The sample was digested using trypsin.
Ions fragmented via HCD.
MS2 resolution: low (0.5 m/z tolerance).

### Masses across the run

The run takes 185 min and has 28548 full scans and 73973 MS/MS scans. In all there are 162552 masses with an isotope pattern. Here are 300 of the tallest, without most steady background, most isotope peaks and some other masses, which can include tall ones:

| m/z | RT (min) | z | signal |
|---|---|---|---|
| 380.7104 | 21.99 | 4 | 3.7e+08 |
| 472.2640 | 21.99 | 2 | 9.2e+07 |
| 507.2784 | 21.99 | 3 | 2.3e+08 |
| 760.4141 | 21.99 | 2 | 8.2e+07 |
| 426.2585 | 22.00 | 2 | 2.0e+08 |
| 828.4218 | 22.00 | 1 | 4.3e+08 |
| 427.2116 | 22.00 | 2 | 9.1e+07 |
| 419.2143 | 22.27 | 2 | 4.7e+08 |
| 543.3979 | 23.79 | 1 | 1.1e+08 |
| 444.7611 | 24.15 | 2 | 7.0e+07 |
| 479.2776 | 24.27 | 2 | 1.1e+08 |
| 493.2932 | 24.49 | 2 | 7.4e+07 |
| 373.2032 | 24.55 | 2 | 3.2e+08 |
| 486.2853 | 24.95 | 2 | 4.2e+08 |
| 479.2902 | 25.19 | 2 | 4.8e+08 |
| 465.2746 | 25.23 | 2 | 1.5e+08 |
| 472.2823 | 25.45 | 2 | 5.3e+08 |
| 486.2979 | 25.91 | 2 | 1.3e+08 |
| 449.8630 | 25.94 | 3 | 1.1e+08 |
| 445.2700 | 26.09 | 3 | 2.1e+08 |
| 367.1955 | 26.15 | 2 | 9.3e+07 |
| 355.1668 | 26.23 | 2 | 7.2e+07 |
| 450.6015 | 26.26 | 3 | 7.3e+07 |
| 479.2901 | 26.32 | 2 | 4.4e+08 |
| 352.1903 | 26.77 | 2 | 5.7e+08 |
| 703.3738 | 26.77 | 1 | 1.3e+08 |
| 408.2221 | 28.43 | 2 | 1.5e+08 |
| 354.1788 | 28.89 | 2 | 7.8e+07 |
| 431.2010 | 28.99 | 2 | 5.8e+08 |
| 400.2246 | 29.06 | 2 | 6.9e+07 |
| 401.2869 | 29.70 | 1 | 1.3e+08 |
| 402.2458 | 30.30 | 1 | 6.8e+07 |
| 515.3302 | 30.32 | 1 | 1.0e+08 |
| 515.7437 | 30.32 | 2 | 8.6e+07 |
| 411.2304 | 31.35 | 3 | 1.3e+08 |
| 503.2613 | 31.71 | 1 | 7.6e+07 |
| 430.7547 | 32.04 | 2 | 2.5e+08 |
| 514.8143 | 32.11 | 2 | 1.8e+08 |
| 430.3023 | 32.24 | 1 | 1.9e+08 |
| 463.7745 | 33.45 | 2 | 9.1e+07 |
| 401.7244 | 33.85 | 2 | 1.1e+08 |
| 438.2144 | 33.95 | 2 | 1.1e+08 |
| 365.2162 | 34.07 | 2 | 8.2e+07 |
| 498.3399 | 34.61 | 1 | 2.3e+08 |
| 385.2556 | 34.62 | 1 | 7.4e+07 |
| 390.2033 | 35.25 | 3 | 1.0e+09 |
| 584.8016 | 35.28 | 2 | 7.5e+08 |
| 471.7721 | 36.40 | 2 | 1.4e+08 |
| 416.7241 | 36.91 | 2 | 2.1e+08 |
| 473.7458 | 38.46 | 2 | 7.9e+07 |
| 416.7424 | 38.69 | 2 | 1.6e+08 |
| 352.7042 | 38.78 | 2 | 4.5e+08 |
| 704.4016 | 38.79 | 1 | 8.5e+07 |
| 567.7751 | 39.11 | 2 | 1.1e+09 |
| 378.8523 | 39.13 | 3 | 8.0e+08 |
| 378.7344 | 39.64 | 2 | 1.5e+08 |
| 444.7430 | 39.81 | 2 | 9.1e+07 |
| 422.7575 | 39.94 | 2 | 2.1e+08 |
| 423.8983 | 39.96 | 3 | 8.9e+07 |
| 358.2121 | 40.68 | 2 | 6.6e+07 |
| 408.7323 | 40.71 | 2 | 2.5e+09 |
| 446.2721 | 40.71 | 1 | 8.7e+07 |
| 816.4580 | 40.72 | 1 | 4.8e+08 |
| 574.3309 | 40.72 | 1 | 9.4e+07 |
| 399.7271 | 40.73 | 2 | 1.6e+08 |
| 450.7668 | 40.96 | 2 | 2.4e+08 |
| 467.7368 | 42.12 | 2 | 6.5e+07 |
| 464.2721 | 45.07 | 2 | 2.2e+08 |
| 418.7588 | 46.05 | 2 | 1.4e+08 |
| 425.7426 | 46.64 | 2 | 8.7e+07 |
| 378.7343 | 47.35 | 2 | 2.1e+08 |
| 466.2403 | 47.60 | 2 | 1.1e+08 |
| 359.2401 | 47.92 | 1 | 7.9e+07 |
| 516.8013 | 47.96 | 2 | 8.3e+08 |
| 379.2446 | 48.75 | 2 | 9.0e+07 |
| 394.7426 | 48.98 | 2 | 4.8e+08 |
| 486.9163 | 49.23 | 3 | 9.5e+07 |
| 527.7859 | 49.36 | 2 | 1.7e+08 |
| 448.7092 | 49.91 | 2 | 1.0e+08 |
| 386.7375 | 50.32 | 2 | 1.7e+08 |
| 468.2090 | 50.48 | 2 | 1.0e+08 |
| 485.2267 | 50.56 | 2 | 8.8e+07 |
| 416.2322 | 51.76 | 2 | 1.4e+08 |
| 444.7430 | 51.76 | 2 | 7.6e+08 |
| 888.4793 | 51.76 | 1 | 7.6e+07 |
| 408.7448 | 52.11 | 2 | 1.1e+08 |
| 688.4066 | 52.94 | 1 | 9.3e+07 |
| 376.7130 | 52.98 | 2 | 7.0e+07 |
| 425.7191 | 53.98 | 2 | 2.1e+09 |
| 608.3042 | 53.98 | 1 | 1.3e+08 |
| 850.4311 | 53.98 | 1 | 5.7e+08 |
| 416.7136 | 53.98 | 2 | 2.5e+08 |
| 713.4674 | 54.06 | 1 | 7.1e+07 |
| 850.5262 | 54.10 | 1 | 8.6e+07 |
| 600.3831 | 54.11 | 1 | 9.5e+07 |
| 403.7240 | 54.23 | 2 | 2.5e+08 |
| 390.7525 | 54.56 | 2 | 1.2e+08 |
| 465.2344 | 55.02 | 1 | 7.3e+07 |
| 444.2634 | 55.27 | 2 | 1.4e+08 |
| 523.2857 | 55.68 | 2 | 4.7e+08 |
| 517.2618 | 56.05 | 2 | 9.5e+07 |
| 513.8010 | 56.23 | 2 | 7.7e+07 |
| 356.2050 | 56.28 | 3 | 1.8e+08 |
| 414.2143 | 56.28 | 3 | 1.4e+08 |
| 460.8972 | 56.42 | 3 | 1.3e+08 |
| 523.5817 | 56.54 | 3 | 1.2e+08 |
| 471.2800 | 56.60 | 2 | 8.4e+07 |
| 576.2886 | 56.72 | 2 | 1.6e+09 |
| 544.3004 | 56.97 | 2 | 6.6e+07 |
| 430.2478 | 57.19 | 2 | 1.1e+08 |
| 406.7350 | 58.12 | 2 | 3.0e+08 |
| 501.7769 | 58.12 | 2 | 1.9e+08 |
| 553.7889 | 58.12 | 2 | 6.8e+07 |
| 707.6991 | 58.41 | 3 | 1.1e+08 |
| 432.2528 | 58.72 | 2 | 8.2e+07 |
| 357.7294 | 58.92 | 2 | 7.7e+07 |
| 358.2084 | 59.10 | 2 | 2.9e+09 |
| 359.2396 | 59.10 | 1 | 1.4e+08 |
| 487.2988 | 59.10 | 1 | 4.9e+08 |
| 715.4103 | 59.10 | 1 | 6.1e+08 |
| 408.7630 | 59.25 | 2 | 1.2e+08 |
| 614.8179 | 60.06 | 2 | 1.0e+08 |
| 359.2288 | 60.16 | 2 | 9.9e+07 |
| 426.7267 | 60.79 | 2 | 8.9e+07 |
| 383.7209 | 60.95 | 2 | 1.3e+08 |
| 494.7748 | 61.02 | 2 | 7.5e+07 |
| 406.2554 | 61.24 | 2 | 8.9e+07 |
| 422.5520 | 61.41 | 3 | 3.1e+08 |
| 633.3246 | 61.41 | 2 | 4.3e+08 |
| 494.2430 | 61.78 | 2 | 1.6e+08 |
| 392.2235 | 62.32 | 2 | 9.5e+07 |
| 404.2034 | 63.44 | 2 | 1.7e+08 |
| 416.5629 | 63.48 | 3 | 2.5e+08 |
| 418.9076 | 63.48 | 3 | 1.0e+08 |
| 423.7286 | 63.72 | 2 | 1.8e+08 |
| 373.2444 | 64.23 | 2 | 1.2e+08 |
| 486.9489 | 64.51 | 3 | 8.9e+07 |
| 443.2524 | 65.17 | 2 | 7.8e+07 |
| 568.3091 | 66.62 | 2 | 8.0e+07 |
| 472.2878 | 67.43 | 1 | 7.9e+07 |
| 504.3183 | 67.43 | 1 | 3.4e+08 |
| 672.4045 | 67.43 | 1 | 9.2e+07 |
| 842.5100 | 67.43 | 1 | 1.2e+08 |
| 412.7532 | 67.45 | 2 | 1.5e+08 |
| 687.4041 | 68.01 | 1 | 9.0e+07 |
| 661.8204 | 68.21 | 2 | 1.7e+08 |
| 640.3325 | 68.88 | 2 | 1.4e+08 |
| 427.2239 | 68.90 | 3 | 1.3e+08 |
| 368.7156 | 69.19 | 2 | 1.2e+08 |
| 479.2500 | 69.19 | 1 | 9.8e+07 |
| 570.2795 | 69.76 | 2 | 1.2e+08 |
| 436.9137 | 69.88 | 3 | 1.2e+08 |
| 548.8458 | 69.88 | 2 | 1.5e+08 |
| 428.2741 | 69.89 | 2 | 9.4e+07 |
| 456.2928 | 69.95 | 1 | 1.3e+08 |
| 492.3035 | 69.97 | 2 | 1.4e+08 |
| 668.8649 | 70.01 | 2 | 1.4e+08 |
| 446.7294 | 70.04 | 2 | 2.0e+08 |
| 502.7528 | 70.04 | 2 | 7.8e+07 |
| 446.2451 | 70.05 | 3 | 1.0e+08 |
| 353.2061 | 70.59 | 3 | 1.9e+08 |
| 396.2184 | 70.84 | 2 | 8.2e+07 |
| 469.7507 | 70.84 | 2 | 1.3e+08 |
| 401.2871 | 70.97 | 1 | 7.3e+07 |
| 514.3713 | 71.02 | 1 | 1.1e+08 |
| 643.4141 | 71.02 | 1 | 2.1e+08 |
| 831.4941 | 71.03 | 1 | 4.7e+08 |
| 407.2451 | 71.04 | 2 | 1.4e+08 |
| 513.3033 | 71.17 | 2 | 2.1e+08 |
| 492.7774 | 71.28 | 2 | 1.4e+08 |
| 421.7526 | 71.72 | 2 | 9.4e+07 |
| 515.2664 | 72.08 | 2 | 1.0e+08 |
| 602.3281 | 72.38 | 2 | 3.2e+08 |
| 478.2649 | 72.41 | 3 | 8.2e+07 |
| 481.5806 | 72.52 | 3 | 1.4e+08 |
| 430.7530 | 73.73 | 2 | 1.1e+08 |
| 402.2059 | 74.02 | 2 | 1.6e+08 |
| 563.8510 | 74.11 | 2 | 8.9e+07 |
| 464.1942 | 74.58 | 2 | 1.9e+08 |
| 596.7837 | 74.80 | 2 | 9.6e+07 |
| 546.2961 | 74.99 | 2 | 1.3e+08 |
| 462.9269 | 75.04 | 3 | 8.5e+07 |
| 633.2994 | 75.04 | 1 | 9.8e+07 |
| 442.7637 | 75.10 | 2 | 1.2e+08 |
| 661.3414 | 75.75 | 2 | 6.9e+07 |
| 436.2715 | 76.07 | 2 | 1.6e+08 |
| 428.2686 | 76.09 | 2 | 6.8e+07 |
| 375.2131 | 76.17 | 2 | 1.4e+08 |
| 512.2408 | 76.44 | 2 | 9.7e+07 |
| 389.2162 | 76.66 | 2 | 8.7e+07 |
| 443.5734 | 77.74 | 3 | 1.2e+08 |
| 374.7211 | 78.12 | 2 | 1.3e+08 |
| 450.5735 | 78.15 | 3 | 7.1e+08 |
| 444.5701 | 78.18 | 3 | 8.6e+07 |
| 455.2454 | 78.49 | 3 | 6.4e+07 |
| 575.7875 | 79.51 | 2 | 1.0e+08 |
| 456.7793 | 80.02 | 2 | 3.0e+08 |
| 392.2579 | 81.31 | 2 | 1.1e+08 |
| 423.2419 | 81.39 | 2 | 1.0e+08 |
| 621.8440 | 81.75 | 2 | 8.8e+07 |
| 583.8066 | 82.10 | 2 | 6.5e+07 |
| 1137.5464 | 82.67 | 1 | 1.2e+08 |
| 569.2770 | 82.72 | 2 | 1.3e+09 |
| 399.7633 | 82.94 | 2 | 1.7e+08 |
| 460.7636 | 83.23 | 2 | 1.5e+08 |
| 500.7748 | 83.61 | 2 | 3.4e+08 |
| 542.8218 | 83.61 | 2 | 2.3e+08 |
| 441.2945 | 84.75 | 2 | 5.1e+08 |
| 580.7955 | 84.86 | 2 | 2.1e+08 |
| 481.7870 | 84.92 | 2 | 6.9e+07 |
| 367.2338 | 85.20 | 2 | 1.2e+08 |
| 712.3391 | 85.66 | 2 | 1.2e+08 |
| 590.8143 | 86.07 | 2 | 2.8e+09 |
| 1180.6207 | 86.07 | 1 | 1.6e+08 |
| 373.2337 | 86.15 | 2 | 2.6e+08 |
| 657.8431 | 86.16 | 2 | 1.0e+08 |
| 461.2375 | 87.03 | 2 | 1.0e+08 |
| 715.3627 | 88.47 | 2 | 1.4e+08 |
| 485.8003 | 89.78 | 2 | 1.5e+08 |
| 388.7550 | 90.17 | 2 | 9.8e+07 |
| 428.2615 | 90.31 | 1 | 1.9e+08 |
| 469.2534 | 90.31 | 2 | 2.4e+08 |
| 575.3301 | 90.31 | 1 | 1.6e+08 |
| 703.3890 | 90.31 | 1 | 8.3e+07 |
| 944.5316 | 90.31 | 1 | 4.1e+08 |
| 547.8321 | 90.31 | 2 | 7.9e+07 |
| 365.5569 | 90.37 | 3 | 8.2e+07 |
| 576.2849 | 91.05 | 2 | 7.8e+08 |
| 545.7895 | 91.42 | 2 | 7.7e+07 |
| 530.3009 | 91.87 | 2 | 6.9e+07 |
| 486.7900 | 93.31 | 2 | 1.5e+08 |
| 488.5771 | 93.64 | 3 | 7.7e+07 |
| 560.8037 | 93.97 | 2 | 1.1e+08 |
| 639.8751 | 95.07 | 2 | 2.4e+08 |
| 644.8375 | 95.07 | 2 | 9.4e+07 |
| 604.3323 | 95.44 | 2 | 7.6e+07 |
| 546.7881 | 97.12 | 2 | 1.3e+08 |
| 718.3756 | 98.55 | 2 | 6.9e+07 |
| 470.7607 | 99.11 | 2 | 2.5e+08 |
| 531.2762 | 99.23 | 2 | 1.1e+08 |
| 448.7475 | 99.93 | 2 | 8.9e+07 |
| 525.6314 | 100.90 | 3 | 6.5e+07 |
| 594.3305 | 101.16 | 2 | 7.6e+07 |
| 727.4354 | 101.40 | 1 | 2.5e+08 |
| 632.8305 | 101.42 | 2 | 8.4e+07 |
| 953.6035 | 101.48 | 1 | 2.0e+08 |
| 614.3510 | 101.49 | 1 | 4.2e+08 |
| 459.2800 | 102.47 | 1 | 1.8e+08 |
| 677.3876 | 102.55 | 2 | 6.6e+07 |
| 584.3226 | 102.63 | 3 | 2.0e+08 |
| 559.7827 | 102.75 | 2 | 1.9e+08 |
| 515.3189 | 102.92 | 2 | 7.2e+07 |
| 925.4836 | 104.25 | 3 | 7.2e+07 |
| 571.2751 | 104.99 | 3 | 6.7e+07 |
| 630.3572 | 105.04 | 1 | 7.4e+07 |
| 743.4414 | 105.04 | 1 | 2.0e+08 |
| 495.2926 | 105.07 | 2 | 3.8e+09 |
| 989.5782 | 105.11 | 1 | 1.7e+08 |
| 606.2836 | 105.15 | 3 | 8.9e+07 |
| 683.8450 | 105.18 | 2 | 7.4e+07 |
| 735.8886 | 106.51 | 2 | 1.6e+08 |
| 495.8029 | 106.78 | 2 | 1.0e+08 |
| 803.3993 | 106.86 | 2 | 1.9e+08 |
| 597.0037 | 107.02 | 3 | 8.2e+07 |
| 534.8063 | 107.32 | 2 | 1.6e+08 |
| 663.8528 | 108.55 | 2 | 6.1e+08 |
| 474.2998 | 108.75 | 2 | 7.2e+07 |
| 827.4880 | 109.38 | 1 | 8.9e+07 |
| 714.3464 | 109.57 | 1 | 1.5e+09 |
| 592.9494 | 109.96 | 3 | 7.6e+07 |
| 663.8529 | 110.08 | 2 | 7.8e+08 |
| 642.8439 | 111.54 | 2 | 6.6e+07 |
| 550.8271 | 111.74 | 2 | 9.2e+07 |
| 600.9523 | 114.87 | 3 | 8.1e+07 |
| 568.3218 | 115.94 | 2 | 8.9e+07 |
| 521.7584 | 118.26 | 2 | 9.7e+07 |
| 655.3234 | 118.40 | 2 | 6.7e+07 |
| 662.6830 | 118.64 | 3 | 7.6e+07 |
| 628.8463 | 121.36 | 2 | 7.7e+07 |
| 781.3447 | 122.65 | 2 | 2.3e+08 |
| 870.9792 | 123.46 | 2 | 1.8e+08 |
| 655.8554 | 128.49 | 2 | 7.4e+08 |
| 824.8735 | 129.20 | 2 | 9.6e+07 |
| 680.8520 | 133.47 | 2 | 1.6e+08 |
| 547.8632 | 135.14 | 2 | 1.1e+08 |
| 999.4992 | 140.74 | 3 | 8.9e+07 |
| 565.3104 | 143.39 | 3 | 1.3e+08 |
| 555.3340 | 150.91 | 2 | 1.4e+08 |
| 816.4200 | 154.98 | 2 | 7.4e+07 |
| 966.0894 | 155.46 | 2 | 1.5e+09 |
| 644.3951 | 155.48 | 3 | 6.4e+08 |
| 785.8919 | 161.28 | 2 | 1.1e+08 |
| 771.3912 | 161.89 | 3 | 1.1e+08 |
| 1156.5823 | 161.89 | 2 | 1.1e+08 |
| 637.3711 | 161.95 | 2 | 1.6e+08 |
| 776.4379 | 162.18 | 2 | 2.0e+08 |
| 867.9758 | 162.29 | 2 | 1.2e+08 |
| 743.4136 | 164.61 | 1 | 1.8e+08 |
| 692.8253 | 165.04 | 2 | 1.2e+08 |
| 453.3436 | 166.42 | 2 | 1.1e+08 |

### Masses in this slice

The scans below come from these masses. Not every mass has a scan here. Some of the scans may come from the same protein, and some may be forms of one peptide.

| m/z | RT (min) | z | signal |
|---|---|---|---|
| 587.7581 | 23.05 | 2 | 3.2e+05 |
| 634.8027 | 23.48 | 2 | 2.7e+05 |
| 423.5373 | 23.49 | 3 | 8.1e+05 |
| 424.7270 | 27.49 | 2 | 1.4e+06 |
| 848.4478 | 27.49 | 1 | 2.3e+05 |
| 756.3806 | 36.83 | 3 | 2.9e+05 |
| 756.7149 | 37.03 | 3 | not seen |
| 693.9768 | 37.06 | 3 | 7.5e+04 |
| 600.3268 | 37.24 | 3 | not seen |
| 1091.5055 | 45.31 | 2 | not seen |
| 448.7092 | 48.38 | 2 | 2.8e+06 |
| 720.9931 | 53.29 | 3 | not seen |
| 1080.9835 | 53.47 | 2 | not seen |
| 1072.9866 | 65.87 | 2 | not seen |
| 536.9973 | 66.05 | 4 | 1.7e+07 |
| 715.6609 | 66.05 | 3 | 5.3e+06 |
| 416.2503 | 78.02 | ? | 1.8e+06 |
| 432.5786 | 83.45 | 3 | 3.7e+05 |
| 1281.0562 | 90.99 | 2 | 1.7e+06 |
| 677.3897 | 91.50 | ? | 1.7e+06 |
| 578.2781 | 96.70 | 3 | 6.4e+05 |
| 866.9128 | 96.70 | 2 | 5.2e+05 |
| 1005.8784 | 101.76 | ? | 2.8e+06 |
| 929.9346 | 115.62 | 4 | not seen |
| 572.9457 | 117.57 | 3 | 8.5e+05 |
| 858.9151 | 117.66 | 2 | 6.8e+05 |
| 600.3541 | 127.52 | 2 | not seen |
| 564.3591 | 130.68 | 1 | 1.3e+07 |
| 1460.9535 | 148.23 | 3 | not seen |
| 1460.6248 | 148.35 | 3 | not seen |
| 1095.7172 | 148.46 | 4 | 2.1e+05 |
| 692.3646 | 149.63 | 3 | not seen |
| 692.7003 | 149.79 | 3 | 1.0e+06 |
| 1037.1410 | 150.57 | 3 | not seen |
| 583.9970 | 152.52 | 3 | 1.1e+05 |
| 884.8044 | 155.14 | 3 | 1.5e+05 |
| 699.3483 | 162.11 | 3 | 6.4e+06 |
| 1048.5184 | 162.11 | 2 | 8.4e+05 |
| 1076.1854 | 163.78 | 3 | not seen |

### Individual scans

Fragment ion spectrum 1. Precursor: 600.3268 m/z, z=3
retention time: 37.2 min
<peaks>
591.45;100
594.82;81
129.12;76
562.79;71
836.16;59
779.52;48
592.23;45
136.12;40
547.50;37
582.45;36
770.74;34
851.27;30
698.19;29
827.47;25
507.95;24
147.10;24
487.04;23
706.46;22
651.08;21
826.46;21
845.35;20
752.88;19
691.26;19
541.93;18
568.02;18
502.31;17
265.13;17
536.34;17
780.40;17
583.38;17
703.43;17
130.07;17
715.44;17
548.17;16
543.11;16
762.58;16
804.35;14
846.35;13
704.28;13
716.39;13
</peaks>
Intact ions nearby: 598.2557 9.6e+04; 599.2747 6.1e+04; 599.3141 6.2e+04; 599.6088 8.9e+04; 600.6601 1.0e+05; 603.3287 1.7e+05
Marked peaks:
y1 147.10
y7 845.35
y8 2+ 487.04
y11 2+ 651.08
y12 2+ 715.44
y13 2+ 779.52
y14 2+ 836.16
b7 826.46
y1-H2O 129.12
b12 2+ or y12-H2O 2+ 706.46
y7 iso1 846.35
Proposed sequence: KIQEAQQKEEAQLQK [secure]

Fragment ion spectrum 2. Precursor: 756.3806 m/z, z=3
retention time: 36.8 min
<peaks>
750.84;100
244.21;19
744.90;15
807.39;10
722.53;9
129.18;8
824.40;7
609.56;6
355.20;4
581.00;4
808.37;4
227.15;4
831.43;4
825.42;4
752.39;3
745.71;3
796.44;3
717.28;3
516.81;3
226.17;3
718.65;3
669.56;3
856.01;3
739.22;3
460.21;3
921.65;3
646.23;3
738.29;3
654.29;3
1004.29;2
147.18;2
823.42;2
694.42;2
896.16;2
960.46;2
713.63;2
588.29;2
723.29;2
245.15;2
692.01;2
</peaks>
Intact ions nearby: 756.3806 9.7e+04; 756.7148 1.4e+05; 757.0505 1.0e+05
Marked peaks:
y1 147.18
y2 244.21
y4 460.21
y5 588.29
y6 717.28
y7 831.43
y8 960.46
y12 2+ 722.53
y15 2+ 856.01
b9 824.40
y2-H2O 226.17
y2-NH3 227.15
y3-H2O 355.20
a9 796.44
y14 2+ or b9-NH3 807.39
b9 iso1 825.42
Proposed sequence: QGSGARPGLPEKEENEKSEPK [secure]

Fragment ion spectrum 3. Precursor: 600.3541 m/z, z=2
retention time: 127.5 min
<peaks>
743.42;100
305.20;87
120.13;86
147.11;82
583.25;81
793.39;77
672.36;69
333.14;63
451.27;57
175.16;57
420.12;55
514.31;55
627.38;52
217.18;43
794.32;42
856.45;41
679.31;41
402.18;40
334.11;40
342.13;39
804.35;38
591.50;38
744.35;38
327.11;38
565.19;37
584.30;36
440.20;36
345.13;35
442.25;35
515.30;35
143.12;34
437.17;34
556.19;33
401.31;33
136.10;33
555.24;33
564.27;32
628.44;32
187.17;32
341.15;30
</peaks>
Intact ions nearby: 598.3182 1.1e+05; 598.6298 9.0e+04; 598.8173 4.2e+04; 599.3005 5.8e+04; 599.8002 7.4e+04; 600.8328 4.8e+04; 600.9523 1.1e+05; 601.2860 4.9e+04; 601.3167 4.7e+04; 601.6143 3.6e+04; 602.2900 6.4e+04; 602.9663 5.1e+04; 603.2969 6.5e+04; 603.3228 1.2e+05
Marked peaks:
y1 175.16
y3 401.31
y4 514.31
y5 627.38
b3-H2O 341.15
p-H2O 2+ 591.50
Proposed sequence: ENDTLIIIIR [probable]

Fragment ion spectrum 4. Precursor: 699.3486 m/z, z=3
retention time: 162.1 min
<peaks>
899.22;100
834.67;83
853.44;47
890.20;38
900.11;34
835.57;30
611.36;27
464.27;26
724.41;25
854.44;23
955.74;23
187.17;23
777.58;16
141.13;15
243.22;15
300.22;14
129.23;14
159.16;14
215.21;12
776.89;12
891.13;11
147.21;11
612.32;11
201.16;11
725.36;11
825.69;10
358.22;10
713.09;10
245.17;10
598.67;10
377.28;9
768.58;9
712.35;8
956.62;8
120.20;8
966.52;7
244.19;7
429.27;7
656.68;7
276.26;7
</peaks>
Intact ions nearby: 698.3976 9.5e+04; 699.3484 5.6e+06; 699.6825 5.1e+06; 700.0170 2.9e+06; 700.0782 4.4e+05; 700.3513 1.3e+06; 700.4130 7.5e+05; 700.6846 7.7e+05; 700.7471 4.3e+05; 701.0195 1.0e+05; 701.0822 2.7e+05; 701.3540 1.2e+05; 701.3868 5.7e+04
Marked peaks:
y1 147.21
y2 276.26
y3 377.28
y4 464.27
y5 611.36
y6 724.41
y7 853.44
y8 966.52
y10 2+ 598.67
y12 2+ 712.35
y13 2+ 776.89
y14 2+ 834.67
y15 2+ 899.22
y16 2+ 955.74
b2 187.17
b3 300.22
b4 429.27
b4 2+ 215.21
y1-H2O 129.23
y14-H2O 2+ 825.69
y15-H2O 2+ 890.20
a2 159.16
imm. F 120.20
y5 iso1 612.32
y6 iso1 725.36
y7 iso1 854.44
Proposed sequence: ADIEDELDKTIELFSTEK [secure]

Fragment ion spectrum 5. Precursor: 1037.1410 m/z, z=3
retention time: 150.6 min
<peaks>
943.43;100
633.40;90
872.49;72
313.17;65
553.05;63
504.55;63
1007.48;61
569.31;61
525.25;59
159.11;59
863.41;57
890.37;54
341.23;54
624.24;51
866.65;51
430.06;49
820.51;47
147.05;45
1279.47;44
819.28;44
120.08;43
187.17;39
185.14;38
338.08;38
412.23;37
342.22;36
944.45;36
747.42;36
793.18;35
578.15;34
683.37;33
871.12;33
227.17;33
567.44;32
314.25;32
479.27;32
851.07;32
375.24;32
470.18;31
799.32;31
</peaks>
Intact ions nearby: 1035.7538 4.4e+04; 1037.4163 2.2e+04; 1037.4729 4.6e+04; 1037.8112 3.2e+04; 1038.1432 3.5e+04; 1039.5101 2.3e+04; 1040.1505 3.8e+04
Marked peaks:
y5 633.40
y6 747.42
y8 1007.48
y22 2+ 1279.47
b5 553.05
b6 624.24
b15 2+ 820.51
a2 185.14
imm. F 120.08
imm. W 159.11
Proposed sequence: [Gln->pyro-Glu]-QTPGWAWEDRPSSTGSTQFPYNPLTM[Oxidation]R [probable]

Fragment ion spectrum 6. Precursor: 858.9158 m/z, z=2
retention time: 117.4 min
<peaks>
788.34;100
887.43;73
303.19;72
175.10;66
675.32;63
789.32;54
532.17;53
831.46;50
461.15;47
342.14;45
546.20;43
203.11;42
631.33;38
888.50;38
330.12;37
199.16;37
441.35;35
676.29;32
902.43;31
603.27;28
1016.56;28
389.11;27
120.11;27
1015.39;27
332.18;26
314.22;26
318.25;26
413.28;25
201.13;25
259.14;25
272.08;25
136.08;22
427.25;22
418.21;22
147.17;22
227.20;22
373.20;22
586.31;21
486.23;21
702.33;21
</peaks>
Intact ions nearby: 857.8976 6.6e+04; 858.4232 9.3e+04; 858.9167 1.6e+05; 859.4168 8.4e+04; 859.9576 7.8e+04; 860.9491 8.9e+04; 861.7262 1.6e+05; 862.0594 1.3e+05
Marked peaks:
y2 303.19
y3 418.21
y4 546.20
y5 675.32
y6 788.34
y7 887.43
y8 1015.39
b2 203.11
b3 332.18
b4 461.15
b5 532.17
b6 631.33
b7 702.33
b3-H2O 314.22
a6 603.27
y1 or a2 175.10
y5 iso1 676.29
y6 iso1 789.32
y7 iso1 888.50
Proposed sequence: AMEEAVAQVLEQDQR [secure]

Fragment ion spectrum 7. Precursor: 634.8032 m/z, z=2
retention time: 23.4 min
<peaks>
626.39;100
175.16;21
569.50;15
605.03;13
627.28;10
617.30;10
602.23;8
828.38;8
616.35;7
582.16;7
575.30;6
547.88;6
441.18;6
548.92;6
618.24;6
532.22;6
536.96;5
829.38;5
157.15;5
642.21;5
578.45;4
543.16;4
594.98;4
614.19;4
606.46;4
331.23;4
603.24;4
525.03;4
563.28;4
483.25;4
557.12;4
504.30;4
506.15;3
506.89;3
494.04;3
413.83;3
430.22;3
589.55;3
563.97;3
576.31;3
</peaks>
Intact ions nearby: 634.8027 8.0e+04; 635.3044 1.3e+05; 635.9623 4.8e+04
Marked peaks:
y1 175.16
y3 441.18
y5 627.28
b7 828.38
y1-H2O 157.15
b7 iso1 829.38
Proposed sequence: RQEVEGEHER [secure]

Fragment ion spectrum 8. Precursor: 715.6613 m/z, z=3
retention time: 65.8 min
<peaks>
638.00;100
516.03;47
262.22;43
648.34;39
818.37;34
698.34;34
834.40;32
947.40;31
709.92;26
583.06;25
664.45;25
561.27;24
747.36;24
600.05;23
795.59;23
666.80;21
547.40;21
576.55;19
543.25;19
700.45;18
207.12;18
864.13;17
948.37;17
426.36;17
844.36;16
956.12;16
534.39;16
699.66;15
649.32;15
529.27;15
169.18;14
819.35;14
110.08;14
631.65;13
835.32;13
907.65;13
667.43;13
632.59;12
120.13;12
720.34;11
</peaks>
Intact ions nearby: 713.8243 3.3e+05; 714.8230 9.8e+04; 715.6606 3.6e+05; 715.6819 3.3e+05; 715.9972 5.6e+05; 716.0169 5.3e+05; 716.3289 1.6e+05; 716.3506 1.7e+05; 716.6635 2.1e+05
Marked peaks:
y2 262.22
y5 561.27
y6 648.34
y7 747.36
y8 818.37
y9 947.40
y15 2+ 795.59
y16 2+ 864.13
y16 3+ 576.55
y17 2+ 907.65
y18 2+ 956.12
y18 3+ 638.00
y19 3+ 666.80
b11 2+ 600.05
b12 2+ 664.45
b10-H2O 2+ 534.39
a2 207.12
b10 2+ or y5-H2O 543.25
p-H2O 3+ 709.92
imm. H 110.08
imm. F 120.13
y6 iso1 649.32
y8 iso1 819.35
Proposed sequence: FSPSHSSMSHLEAVSPSDSR [secure]

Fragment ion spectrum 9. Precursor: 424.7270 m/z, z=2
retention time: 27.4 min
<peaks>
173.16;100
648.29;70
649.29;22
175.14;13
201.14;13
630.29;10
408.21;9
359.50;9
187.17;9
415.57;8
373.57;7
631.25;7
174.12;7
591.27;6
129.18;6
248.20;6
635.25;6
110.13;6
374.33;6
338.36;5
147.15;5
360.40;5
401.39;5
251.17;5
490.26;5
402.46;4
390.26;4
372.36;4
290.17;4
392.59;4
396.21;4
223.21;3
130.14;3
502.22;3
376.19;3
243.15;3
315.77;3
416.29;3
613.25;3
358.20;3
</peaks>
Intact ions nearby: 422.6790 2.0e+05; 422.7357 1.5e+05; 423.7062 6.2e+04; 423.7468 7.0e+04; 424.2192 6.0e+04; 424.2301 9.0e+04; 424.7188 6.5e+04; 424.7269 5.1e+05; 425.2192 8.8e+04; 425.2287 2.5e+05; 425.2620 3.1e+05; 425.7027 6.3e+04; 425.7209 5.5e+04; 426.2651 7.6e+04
Marked peaks:
y1 147.15
y2 248.20
y3 376.19
y4 490.26
y5 591.27
y6 648.29
b2 201.14
y1-H2O 129.18
y3-H2O 358.20
y6-H2O 630.29
a2 173.16
p-H2O 2+ 415.57
y6 iso1 649.29
Proposed sequence: SLGTNQTK [secure]

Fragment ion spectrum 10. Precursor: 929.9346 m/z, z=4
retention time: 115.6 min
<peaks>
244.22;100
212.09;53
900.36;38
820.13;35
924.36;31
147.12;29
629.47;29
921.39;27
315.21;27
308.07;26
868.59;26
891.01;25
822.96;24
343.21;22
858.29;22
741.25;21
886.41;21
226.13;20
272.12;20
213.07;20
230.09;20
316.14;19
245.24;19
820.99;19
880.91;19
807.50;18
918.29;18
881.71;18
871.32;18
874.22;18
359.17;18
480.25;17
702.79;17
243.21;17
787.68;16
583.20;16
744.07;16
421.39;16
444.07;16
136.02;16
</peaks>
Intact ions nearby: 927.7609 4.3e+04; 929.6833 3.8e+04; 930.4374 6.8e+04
Marked peaks:
y1 147.12
y2 244.22
y3 359.17
y12 2+ 629.47
y23 3+ 871.32
y24 3+ 900.36
b3 230.09
b4 343.21
y2-H2O 226.13
b3-H2O 212.09
b6-H2O 583.20
a4 315.21
Proposed sequence: ASALEEGSSDASQELEISEHMKEPQLSDSIASDPK via the M+1 peak [probable]

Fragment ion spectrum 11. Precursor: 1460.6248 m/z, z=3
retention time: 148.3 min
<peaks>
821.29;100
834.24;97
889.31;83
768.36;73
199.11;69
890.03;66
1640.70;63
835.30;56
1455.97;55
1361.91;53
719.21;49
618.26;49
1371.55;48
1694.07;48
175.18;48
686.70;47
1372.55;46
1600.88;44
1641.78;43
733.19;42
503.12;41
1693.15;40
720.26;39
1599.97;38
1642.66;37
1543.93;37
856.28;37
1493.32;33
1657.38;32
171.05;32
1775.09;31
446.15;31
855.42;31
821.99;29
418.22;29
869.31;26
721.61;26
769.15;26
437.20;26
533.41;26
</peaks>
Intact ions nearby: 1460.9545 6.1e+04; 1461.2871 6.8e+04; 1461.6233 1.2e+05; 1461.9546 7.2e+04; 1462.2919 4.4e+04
Marked peaks:
y1 175.18
y3 437.20
y6 768.36
y7 855.42
y12 1371.55
y15 1640.70
y20 3+ 721.61
y27 2+ 1493.32
b2 199.11
b4 446.15
b7 719.21
b8 834.24
a2 171.05
b8 iso1 835.30
y12 iso1 1372.55
y15 iso1 1641.78
Proposed sequence: TPSC[Carbamidomethyl]SADDYADLVFDC[Carbamidomethyl]ADSQHSTPVPTAPTSAC[Carbamidomethyl]SPSFFDR [probable]

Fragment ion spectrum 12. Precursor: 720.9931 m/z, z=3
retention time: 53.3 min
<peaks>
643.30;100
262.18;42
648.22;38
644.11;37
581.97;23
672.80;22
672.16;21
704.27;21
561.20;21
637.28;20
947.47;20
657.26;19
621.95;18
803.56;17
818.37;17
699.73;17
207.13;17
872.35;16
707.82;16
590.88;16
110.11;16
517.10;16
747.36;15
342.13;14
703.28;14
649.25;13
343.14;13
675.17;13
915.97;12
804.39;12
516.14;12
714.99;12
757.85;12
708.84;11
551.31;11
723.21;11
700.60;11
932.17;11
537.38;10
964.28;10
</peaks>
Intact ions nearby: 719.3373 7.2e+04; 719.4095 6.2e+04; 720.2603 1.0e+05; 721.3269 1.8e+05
Compared with scan 8, the neutral mass is about 16.00 Da heavier. The peaks in common include that scan's y2, y5, y6, y7, y8 and y9. Shifted by that mass, divided by the ion's charge: scan 8's y15 2+ to 803.56, y16 2+ to 872.35.
Marked peaks:
y2 262.18
y5 561.20
y6 648.22
y7 747.36
y8 818.37
y9 947.47
y15 2+ 803.56
y16 2+ 872.35
b6 643.30
b10 2+ 551.31
a2 207.13
b12 2+ or y19 3+ 672.16
b9 or y18 2+ 964.28
p-H2O 3+ 714.99
imm. H 110.11
b6 iso1 644.11
y6 iso1 649.25
Proposed sequence: FSPSHSSM[Oxidation]SHLEAVSPSDSR [secure]

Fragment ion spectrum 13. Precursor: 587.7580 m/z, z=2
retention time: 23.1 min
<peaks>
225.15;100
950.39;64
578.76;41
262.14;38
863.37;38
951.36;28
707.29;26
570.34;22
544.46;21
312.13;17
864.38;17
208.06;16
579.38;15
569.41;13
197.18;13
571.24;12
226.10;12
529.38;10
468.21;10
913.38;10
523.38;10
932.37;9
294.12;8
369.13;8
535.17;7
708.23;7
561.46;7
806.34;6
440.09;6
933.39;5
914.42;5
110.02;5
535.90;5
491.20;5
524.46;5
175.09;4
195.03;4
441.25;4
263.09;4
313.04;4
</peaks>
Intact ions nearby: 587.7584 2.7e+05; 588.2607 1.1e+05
Marked peaks:
y1 175.09
y2 262.14
y4 491.20
y6 707.29
y7 806.34
y8 863.37
y9 950.39
y10 2+ 544.46
b2 225.15
b3 312.13
b4 369.13
b5 468.21
b9 913.38
y9-H2O 932.37
b2-NH3 208.06
b3-H2O 294.12
a2 197.18
p-H2O 2+ 578.76
imm. H 110.02
y6 iso1 708.23
y8 iso1 864.38
b9 iso1 914.42
y9 iso1 951.36
Proposed sequence: SHSGVSENDSR [secure]

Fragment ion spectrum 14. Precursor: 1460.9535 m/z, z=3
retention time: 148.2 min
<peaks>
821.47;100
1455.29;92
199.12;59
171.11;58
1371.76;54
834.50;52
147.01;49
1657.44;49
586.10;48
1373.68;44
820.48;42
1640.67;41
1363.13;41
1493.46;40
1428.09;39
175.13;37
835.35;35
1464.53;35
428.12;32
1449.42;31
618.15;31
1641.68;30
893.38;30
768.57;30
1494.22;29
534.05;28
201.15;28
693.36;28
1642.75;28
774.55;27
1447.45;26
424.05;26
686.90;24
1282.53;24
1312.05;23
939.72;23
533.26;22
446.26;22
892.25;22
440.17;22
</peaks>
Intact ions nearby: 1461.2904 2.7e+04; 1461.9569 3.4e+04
Marked peaks:
y1 175.13
y6 768.57
y12 1371.76
y15 1640.67
y24 2+ 1282.53
y27 2+ 1493.46
b2 199.12
b4 446.26
b5 533.26
b8 834.50
b24-H2O 2+ 1312.05
a2 171.11
b4-H2O or y7 2+ 428.12
b8 iso1 835.35
y15 iso1 1641.68
Proposed sequence: TPSC[Carbamidomethyl]SADDYADLVFDC[Carbamidomethyl]ADSQHSTPVPTAPTSAC[Carbamidomethyl]SPSFFDR via the M+1 peak [probable]

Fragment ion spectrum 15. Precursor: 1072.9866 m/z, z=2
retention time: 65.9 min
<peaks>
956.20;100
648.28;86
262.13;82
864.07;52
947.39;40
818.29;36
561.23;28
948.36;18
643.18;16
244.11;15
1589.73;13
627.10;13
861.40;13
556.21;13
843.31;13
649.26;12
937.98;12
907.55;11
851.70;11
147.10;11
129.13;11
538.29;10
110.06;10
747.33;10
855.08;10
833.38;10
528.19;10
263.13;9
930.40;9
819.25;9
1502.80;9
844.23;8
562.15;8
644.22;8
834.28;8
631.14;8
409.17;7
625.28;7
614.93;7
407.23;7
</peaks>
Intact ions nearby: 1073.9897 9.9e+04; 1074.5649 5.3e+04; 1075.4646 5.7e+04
Same neutral mass as scan 8, in a different charge state and at about the same time. The peaks in common include scan 8's y5, y6, y7, y8, y9, y16 2+, y17 2+ and y18 2+.
Marked peaks:
y2 262.13
y5 561.23
y6 648.28
y7 747.33
y8 818.29
y9 947.39
y14 1502.80
y15 1589.73
y16 2+ 864.07
y17 2+ 907.55
y18 2+ 956.20
b5 556.21
b6 643.18
b8 861.40
b9 948.36
y2-H2O 244.11
y6-NH3 631.14
y16-H2O 2+ 855.08
b5-H2O 538.29
b6-H2O 625.28
b8-H2O 843.31
a5 528.19
a8 833.38
b9-H2O or y9-NH3 930.40
imm. H 110.06
y5 iso1 562.15
b6 iso1 644.22
y6 iso1 649.26
y8 iso1 819.25
b8-H2O iso1 844.23
Proposed sequence: FSPSHSSMSHLEAVSPSDSR [secure]

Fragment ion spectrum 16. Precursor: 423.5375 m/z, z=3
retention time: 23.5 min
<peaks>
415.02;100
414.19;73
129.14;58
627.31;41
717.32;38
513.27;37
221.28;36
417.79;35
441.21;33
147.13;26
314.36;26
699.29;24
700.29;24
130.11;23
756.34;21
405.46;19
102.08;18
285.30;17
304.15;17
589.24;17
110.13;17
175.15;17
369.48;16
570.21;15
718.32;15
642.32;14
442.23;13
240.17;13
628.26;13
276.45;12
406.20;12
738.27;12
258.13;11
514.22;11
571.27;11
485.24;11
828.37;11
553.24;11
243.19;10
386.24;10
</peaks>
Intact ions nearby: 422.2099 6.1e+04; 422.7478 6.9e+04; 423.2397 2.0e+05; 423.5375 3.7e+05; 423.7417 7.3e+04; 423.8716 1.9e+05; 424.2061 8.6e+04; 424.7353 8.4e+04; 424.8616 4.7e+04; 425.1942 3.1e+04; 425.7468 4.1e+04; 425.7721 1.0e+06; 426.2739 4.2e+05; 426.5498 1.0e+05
The same neutral mass as scan 7, at another charge and at about the same time. Shared peaks include that scan's b7, y1, y3 and y5.
Marked peaks:
y1 175.15
y2 304.15
y3 441.21
y3 2+ 221.28
y4 570.21
y5 627.31
y5 2+ 314.36
y6 756.34
b2 285.30
b3 414.19
b4 513.27
b5 642.32
b6 699.29
b7 828.37
b7 2+ 415.02
y4-NH3 553.24
y6-H2O 738.27
a1 129.14
a3 386.24
a4 485.24
p-H2O 3+ 417.79
imm. H 110.13
y3 iso1 442.23
b4 iso1 514.22
y5 iso1 628.26
Proposed sequence: RQEVEGEHER [secure]

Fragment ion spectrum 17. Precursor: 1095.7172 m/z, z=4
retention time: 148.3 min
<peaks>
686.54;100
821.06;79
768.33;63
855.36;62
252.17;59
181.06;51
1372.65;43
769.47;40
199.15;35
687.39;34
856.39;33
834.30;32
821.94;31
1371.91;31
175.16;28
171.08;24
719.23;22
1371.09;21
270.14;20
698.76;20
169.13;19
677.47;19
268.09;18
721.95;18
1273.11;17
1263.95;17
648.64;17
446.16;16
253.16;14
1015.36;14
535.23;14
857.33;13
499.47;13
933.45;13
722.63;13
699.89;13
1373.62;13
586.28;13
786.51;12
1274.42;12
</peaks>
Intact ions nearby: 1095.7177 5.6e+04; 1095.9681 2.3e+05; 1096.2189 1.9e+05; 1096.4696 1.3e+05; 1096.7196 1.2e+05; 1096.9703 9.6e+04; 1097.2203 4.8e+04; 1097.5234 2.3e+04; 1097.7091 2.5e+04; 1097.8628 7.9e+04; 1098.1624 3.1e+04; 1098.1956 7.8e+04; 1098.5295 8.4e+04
Same neutral mass as scan 11, in a different charge state and at about the same time. Recurring here: that scan's b2, b4, b7, b8, y1, y6 and y7.
Marked peaks:
y1 175.16
y6 768.33
y7 855.36
y8 1015.36
y11 1274.42
y12 2+ 686.54
y13 2+ 721.95
y15 2+ 821.06
b2 199.15
b4 446.16
b7 719.23
b8 834.30
b2-H2O 181.06
b3-H2O 268.09
b6-H2O 586.28
a2 171.08
b23-NH3 2+ or b23-H2O 2+ 1263.95
y6 iso1 769.47
y7 iso1 856.39
Proposed sequence: TPSC[Carbamidomethyl]SADDYADLVFDC[Carbamidomethyl]ADSQHSTPVPTAPTSAC[Carbamidomethyl]SPSFFDR [probable]

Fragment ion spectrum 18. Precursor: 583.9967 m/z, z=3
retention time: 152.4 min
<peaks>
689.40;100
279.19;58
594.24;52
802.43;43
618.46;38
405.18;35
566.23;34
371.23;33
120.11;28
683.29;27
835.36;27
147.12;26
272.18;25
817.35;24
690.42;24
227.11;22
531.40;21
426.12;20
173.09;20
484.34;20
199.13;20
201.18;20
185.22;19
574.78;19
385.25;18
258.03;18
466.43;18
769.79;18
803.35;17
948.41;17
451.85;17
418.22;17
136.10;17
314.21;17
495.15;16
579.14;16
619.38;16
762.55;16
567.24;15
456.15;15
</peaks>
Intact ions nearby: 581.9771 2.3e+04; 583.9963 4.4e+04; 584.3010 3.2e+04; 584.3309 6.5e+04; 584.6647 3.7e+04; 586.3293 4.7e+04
Marked peaks:
y1 147.12
y4 418.22
y6 618.46
y7 689.40
y12 2+ 579.14
b4 495.15
b5 594.24
b8 835.36
b9 948.41
b8-H2O 817.35
y5 or b10 2+ 531.40
b16 2+ or y8 802.43
y6 iso1 619.38
y7 iso1 690.42
Proposed sequence: N[Deamidated]HEIVPGSLIASIASLK [probable]

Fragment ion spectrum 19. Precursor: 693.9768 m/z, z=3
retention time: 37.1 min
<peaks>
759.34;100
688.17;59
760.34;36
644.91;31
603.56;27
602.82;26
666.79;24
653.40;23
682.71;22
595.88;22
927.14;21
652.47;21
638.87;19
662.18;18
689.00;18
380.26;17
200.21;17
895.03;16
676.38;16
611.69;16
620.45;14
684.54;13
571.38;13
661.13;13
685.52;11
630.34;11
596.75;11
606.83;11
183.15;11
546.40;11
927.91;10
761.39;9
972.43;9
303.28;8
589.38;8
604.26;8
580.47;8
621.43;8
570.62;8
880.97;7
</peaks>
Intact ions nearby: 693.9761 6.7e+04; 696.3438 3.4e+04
Marked peaks:
y2 303.28
y5 662.18
y6 759.34
y6 2+ 380.26
y8 972.43
y15 2+ 927.14
b10 2+ 611.69
b10-H2O 2+ 602.82
b11-H2O 2+ 652.47
a2 200.21
p-H2O 3+ 688.17
Proposed sequence: QVDSEHM[Oxidation]HQNVPTEEQR [secure]

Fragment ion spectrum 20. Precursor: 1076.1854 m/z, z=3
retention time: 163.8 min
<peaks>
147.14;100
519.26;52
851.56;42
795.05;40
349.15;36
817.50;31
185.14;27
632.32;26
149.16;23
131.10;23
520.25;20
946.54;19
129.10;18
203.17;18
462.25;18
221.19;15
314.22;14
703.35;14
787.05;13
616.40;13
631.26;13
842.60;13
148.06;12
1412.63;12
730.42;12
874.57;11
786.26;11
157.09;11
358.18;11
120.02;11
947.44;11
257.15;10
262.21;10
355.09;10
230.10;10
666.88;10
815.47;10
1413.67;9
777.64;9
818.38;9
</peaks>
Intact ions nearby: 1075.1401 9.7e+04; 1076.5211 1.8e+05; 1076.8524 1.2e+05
Marked peaks:
y1 147.14
y2 262.21
y3 349.15
y4 462.25
y5 519.26
y6 632.32
y7 703.35
y8 817.50
y9 946.54
y13 1412.63
b2 185.14
b3 314.22
b6 631.26
b11 2+ 616.40
b12 2+ 666.88
b14 2+ 795.05
b15 2+ 851.56
y1-H2O 129.10
b15-H2O 2+ 842.60
a2 157.09
imm. F 120.02
y5 iso1 520.25
y8 iso1 818.38
y9 iso1 947.44
Proposed sequence: LAESTEDQNNETQQLLFTAFENALGLSDK [secure]

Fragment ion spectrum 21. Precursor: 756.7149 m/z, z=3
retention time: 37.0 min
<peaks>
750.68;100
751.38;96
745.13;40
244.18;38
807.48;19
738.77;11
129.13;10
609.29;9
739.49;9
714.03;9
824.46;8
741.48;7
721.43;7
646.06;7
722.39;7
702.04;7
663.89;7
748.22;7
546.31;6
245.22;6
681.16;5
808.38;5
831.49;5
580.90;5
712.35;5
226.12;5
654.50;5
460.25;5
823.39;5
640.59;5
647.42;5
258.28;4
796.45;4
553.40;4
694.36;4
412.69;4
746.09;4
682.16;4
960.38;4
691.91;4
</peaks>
Marked peaks:
y2 244.18
y4 460.25
y10 2+ 609.29
b9 824.46
b9 2+ 412.69
y1-H2O 129.13
y2-H2O 226.12
b8-NH3 694.36
y20 3+ or y12-NH3 2+ 714.03
y14 2+ or b9-NH3 807.48
p-H2O 3+ 750.68
Proposed sequence: QGSGARPGLPEKEENEKSEPK via the M+1 peak [probable]

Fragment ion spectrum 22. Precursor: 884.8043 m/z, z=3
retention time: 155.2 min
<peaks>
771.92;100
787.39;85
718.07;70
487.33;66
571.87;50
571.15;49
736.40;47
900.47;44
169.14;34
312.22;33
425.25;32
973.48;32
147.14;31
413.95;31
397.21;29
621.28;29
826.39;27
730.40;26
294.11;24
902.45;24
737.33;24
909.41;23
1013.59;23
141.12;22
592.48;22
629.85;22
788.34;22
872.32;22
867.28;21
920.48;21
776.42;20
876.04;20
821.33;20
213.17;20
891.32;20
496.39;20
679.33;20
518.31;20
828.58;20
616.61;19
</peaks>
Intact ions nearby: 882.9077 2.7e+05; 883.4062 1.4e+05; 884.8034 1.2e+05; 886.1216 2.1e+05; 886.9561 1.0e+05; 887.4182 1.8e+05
Marked peaks:
y1 147.14
y8 973.48
y8 2+ 487.33
y13 2+ 718.07
y17 2+ 867.28
b4 425.25
b4 2+ 213.17
b6 621.28
b7 736.40
b9 920.48
y4-NH3 518.31
b9-H2O 902.45
b7 iso1 737.33
Proposed sequence: IPDVPVDPSPGSGPPVPAPDLLM[Oxidation]QIK [probable]

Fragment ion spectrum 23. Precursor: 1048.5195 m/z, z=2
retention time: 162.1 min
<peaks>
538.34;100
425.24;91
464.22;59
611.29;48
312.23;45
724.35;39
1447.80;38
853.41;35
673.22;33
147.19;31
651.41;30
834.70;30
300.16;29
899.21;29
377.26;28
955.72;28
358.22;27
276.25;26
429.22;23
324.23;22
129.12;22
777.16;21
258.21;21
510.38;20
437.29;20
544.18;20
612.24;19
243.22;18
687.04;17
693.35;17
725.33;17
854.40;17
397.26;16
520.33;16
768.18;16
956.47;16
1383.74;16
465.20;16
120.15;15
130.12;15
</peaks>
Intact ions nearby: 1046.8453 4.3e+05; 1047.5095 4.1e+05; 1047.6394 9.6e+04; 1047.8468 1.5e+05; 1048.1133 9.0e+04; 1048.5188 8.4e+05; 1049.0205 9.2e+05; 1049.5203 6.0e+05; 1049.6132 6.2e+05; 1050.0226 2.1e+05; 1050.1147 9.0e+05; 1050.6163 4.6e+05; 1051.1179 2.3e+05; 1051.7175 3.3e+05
Same neutral mass as scan 4, in a different charge state and at about the same time. The peaks in common include scan 4's y4, y5, y6, y7, y13 2+, y14 2+, y15 2+ and y16 2+.
Marked peaks:
y1 147.19
y2 276.25
y3 377.26
y4 464.22
y5 611.29
y6 724.35
y7 853.41
y13 2+ 777.16
y14 2+ 834.70
y15 2+ 899.21
y16 2+ 955.72
b3 300.16
b4 429.22
b5 544.18
b6 673.22
b12 2+ 687.04
y1-H2O 129.12
y2-H2O 258.21
imm. F 120.15
y4 iso1 465.20
y5 iso1 612.24
y6 iso1 725.33
y7 iso1 854.40
Proposed sequence: ADIEDELDKTIELFSTEK [secure]

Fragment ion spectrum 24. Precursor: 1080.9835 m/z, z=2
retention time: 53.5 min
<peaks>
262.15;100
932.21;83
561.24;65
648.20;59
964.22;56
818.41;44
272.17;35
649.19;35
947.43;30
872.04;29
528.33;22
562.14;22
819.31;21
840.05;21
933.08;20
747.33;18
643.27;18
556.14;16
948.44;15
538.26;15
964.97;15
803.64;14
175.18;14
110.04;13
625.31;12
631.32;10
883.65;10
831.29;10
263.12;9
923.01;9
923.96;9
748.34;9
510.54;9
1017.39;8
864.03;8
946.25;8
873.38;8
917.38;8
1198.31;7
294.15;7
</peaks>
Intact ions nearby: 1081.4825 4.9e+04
The same neutral mass as scan 12, in a different charge state and at about the same time. Recurring here: that scan's y2, y5, y6, y7, y8, y9, y15 2+ and y16 2+.
Marked peaks:
y1 175.18
y2 262.15
y5 561.24
y6 648.20
y7 747.33
y8 818.41
y9 947.43
y15 2+ 803.64
y16 2+ 872.04
b5 556.14
b6 643.27
y6-NH3 631.32
b5-H2O 538.26
b6-H2O 625.31
b9-H2O 946.25
a5 528.33
b9 or y18 2+ 964.22
imm. H 110.04
y5 iso1 562.14
y7 iso1 748.34
y8 iso1 819.31
y9 iso1 948.44
Proposed sequence: FSPSHSSM[Oxidation]SHLEAVSPSDSR [secure]

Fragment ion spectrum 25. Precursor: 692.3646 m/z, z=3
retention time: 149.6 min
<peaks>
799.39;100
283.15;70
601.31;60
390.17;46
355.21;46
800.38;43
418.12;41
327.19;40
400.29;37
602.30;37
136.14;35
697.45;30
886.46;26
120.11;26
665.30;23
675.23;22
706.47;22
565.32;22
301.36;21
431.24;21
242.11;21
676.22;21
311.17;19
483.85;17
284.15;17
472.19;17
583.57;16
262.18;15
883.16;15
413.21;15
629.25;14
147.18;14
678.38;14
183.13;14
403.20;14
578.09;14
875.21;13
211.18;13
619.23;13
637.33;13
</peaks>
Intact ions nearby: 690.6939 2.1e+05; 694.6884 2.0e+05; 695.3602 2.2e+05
Marked peaks:
y2 262.18
y5 601.31
y5 2+ 301.36
y7 799.39
y7 2+ 400.29
y8 886.46
y17 2+ 883.16
b2 311.17
b6 665.30
b3-H2O 390.17
b13-H2O 2+ 678.38
a2 283.15
a6 637.33
imm. F 120.11
imm. Y 136.14
y7 iso1 800.38
Proposed sequence: YFPSGIPLLSNSPTPLESR [probable]

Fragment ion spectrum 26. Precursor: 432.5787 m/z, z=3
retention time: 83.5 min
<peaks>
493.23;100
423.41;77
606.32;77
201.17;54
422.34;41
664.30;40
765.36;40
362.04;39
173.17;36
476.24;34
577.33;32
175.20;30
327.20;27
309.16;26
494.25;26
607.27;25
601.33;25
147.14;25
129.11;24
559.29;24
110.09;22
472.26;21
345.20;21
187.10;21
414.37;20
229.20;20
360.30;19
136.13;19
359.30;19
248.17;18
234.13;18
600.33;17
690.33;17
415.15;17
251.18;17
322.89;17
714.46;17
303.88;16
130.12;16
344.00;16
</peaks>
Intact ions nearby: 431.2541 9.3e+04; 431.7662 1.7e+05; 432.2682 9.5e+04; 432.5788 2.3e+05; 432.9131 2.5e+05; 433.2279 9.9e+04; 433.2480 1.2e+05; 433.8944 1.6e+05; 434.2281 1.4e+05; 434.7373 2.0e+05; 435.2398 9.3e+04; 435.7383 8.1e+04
Marked peaks:
y1 175.20
y3 422.34
y4 493.23
y5 606.32
y5 2+ 303.88
y6 2+ 360.30
b2 251.18
b4 476.24
b5 577.33
b6 690.33
b5-H2O 559.29
imm. H 110.09
y4 iso1 494.25
y5 iso1 607.27
Proposed sequence: IHPQTIIAGW[Trp->Kynurenin]R [probable]

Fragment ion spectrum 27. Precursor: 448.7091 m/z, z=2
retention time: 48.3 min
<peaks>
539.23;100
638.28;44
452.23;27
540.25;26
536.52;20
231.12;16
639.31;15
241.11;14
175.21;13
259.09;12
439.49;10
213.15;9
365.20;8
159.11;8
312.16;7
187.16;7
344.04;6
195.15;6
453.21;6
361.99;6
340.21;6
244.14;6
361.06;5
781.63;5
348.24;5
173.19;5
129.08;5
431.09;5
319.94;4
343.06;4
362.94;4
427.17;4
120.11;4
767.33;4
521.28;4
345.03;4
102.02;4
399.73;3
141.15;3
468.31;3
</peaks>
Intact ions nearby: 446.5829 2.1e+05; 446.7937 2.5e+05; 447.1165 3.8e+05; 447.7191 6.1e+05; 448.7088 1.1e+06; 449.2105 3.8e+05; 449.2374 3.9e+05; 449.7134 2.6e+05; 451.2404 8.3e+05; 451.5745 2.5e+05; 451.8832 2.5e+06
Marked peaks:
y1 175.21
y2 365.20
y3 452.23
y4 539.23
y5 638.28
y6 767.33
b2 259.09
y2-NH3 348.24
y4-H2O 521.28
b2-H2O 241.11
b3-H2O 340.21
b4-H2O 427.17
a1 102.02
a2 231.12
p-H2O 2+ 439.49
y3 iso1 453.21
y4 iso1 540.25
y5 iso1 639.31
Proposed sequence: EEVSSW[Trp->Kynurenin]R [probable]

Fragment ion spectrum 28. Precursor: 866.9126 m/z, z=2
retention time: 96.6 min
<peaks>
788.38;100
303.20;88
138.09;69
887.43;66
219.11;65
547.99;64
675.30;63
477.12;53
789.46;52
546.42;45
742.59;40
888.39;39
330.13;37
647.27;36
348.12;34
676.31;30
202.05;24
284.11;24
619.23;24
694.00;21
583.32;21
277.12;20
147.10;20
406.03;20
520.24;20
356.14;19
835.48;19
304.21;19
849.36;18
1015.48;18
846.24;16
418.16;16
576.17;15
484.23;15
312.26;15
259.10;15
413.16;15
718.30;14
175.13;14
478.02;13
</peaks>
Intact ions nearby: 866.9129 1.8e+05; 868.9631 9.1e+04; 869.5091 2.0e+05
Relative to scan 6, this peptide measures about 15.99 Da heavier. The peaks in common include scan 6's y2, y3, y4, y5, y6, y7 and y8. Shifted by that mass: that scan's b2 to 219.11, b3 to 348.12, b4 to 477.12, b6 to 647.27, b7 to 718.30.
Marked peaks:
y1 175.13
y2 303.20
y3 418.16
y4 546.42
y5 675.30
y6 788.38
y7 887.43
y8 1015.48
b2 219.11
b3 348.12
b4 477.12
b6 647.27
b7 718.30
b8 846.24
b2-NH3 202.05
b3-H2O 330.13
a5 520.24
a6 619.23
b4 iso1 478.02
y5 iso1 676.31
y6 iso1 789.46
y7 iso1 888.39
Proposed sequence: AM[Oxidation]EEAVAQVLEQDQR [secure]

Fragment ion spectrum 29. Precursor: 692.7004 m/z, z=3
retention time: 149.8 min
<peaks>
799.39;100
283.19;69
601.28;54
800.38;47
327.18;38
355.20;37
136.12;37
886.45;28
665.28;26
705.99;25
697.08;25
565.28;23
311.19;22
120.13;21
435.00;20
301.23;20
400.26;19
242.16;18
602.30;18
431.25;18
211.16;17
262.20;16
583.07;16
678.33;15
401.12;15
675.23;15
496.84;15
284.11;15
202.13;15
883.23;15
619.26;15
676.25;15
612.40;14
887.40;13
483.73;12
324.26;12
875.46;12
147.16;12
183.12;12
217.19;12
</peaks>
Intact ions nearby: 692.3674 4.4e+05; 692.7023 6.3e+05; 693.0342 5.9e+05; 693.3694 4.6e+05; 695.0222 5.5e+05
Marked peaks:
y2 262.20
y5 601.28
y5 2+ 301.23
y7 799.39
y7 2+ 400.26
y8 886.45
y13 2+ 705.99
y17 2+ 883.23
b2 311.19
b6 665.28
b8 875.46
b13-H2O 2+ 678.33
a2 283.19
imm. F 120.13
imm. Y 136.12
y5 iso1 602.30
y7 iso1 800.38
y8 iso1 887.40
Proposed sequence: YFPSGIPLLSNSPTPLESR via the M+1 peak [probable]

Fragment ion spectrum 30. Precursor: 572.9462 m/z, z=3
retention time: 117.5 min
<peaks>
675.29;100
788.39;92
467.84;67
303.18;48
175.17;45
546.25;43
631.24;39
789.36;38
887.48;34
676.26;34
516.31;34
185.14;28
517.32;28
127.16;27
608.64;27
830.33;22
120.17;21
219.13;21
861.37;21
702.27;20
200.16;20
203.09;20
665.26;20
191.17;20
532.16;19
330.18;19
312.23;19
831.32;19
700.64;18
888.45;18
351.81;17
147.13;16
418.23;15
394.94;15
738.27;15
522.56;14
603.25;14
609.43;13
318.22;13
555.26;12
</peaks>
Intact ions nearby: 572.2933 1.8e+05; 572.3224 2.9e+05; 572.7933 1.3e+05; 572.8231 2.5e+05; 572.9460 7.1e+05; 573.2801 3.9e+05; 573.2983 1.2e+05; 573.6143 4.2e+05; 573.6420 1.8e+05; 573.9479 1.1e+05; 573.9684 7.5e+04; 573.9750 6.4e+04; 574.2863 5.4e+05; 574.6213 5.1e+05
The same neutral mass as scan 6, at another charge and at about the same time. Recurring here: scan 6's b6, b7, y2, y3, y4, y5, y6 and y7.
Marked peaks:
y1 175.17
y2 303.18
y3 418.23
y4 546.25
y5 675.29
y6 788.39
y6 2+ 394.94
y7 887.48
b2 203.09
b5 532.16
b6 631.24
b7 702.27
b7 2+ 351.81
b8 830.33
b2-H2O 185.14
a6 603.25
y5 iso1 676.26
y6 iso1 789.36
y7 iso1 888.45
Proposed sequence: AMEEAVAQVLEQDQR [secure]

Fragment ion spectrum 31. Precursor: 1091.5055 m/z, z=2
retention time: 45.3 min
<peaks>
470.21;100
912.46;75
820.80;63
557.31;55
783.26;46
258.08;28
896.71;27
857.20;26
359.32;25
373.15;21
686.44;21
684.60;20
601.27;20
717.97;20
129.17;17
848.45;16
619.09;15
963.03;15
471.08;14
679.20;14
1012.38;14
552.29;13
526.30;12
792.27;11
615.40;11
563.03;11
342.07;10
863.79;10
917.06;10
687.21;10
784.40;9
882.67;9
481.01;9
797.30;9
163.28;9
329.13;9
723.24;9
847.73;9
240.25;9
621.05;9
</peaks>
Marked peaks:
y3 373.15
y4 470.21
y5 557.31
y6 686.44
y7 783.26
y8 912.46
y14 2+ 820.80
y15 2+ 863.79
y17 2+ 963.03
b2 258.08
b3 359.32
y1-H2O 129.17
b3-NH3 342.07
b5-NH3 526.30
y4 iso1 471.08
y7 iso1 784.40
Proposed sequence: EKTPSPKEEDEEPESPPEK [secure]

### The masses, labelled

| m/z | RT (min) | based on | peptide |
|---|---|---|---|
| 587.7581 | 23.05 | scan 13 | SHSGVSENDSR |
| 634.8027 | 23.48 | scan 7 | RQEVEGEHER |
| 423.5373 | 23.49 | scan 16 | RQEVEGEHER |
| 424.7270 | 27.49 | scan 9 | SLGTNQTK |
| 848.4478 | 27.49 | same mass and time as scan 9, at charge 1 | SLGTNQTK |
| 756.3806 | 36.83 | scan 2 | QGSGARPGLPEKEENEKSEPK |
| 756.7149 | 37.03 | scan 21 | QGSGARPGLPEKEENEKSEPK via the M+1 peak |
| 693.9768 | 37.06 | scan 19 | QVDSEHM[Oxidation]HQNVPTEEQR |
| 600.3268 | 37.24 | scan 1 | KIQEAQQKEEAQLQK |
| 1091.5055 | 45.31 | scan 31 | EKTPSPKEEDEEPESPPEK |
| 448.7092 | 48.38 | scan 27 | EEVSSW[Trp->Kynurenin]R |
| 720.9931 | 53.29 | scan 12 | FSPSHSSM[Oxidation]SHLEAVSPSDSR |
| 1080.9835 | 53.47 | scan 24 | FSPSHSSM[Oxidation]SHLEAVSPSDSR |
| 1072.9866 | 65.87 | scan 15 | FSPSHSSMSHLEAVSPSDSR |
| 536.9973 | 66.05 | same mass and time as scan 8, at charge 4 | FSPSHSSMSHLEAVSPSDSR |
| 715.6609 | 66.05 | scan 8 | FSPSHSSMSHLEAVSPSDSR |
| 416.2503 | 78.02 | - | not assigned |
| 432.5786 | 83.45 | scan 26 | IHPQTIIAGW[Trp->Kynurenin]R |
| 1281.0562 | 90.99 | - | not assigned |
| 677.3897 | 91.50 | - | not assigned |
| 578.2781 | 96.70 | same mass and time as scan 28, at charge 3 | AM[Oxidation]EEAVAQVLEQDQR |
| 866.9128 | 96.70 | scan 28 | AM[Oxidation]EEAVAQVLEQDQR |
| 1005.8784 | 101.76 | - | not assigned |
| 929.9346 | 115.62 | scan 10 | ASALEEGSSDASQELEISEHMKEPQLSDSIASDPK via the M+1 peak |
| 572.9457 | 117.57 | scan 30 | AMEEAVAQVLEQDQR |
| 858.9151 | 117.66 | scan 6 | AMEEAVAQVLEQDQR |
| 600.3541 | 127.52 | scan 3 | ENDTLIIIIR |
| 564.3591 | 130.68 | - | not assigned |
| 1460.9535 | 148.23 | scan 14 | TPSC[Carbamidomethyl]SADDYADLVFDC[Carbamidomethyl]ADSQHSTPVPTAPTSAC[Carbamidomethyl]SPSFFDR via the M+1 peak |
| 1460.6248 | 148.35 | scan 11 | TPSC[Carbamidomethyl]SADDYADLVFDC[Carbamidomethyl]ADSQHSTPVPTAPTSAC[Carbamidomethyl]SPSFFDR |
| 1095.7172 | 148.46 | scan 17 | TPSC[Carbamidomethyl]SADDYADLVFDC[Carbamidomethyl]ADSQHSTPVPTAPTSAC[Carbamidomethyl]SPSFFDR |
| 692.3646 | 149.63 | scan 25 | YFPSGIPLLSNSPTPLESR |
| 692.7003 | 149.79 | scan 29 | YFPSGIPLLSNSPTPLESR via the M+1 peak |
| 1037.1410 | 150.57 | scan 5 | [Gln->pyro-Glu]-QTPGWAWEDRPSSTGSTQFPYNPLTM[Oxidation]R |
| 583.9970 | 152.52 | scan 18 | N[Deamidated]HEIVPGSLIASIASLK |
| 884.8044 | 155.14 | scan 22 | IPDVPVDPSPGSGPPVPAPDLLM[Oxidation]QIK |
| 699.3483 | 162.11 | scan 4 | ADIEDELDKTIELFSTEK |
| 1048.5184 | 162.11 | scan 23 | ADIEDELDKTIELFSTEK |
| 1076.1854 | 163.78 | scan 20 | LAESTEDQNNETQQLLFTAFENALGLSDK |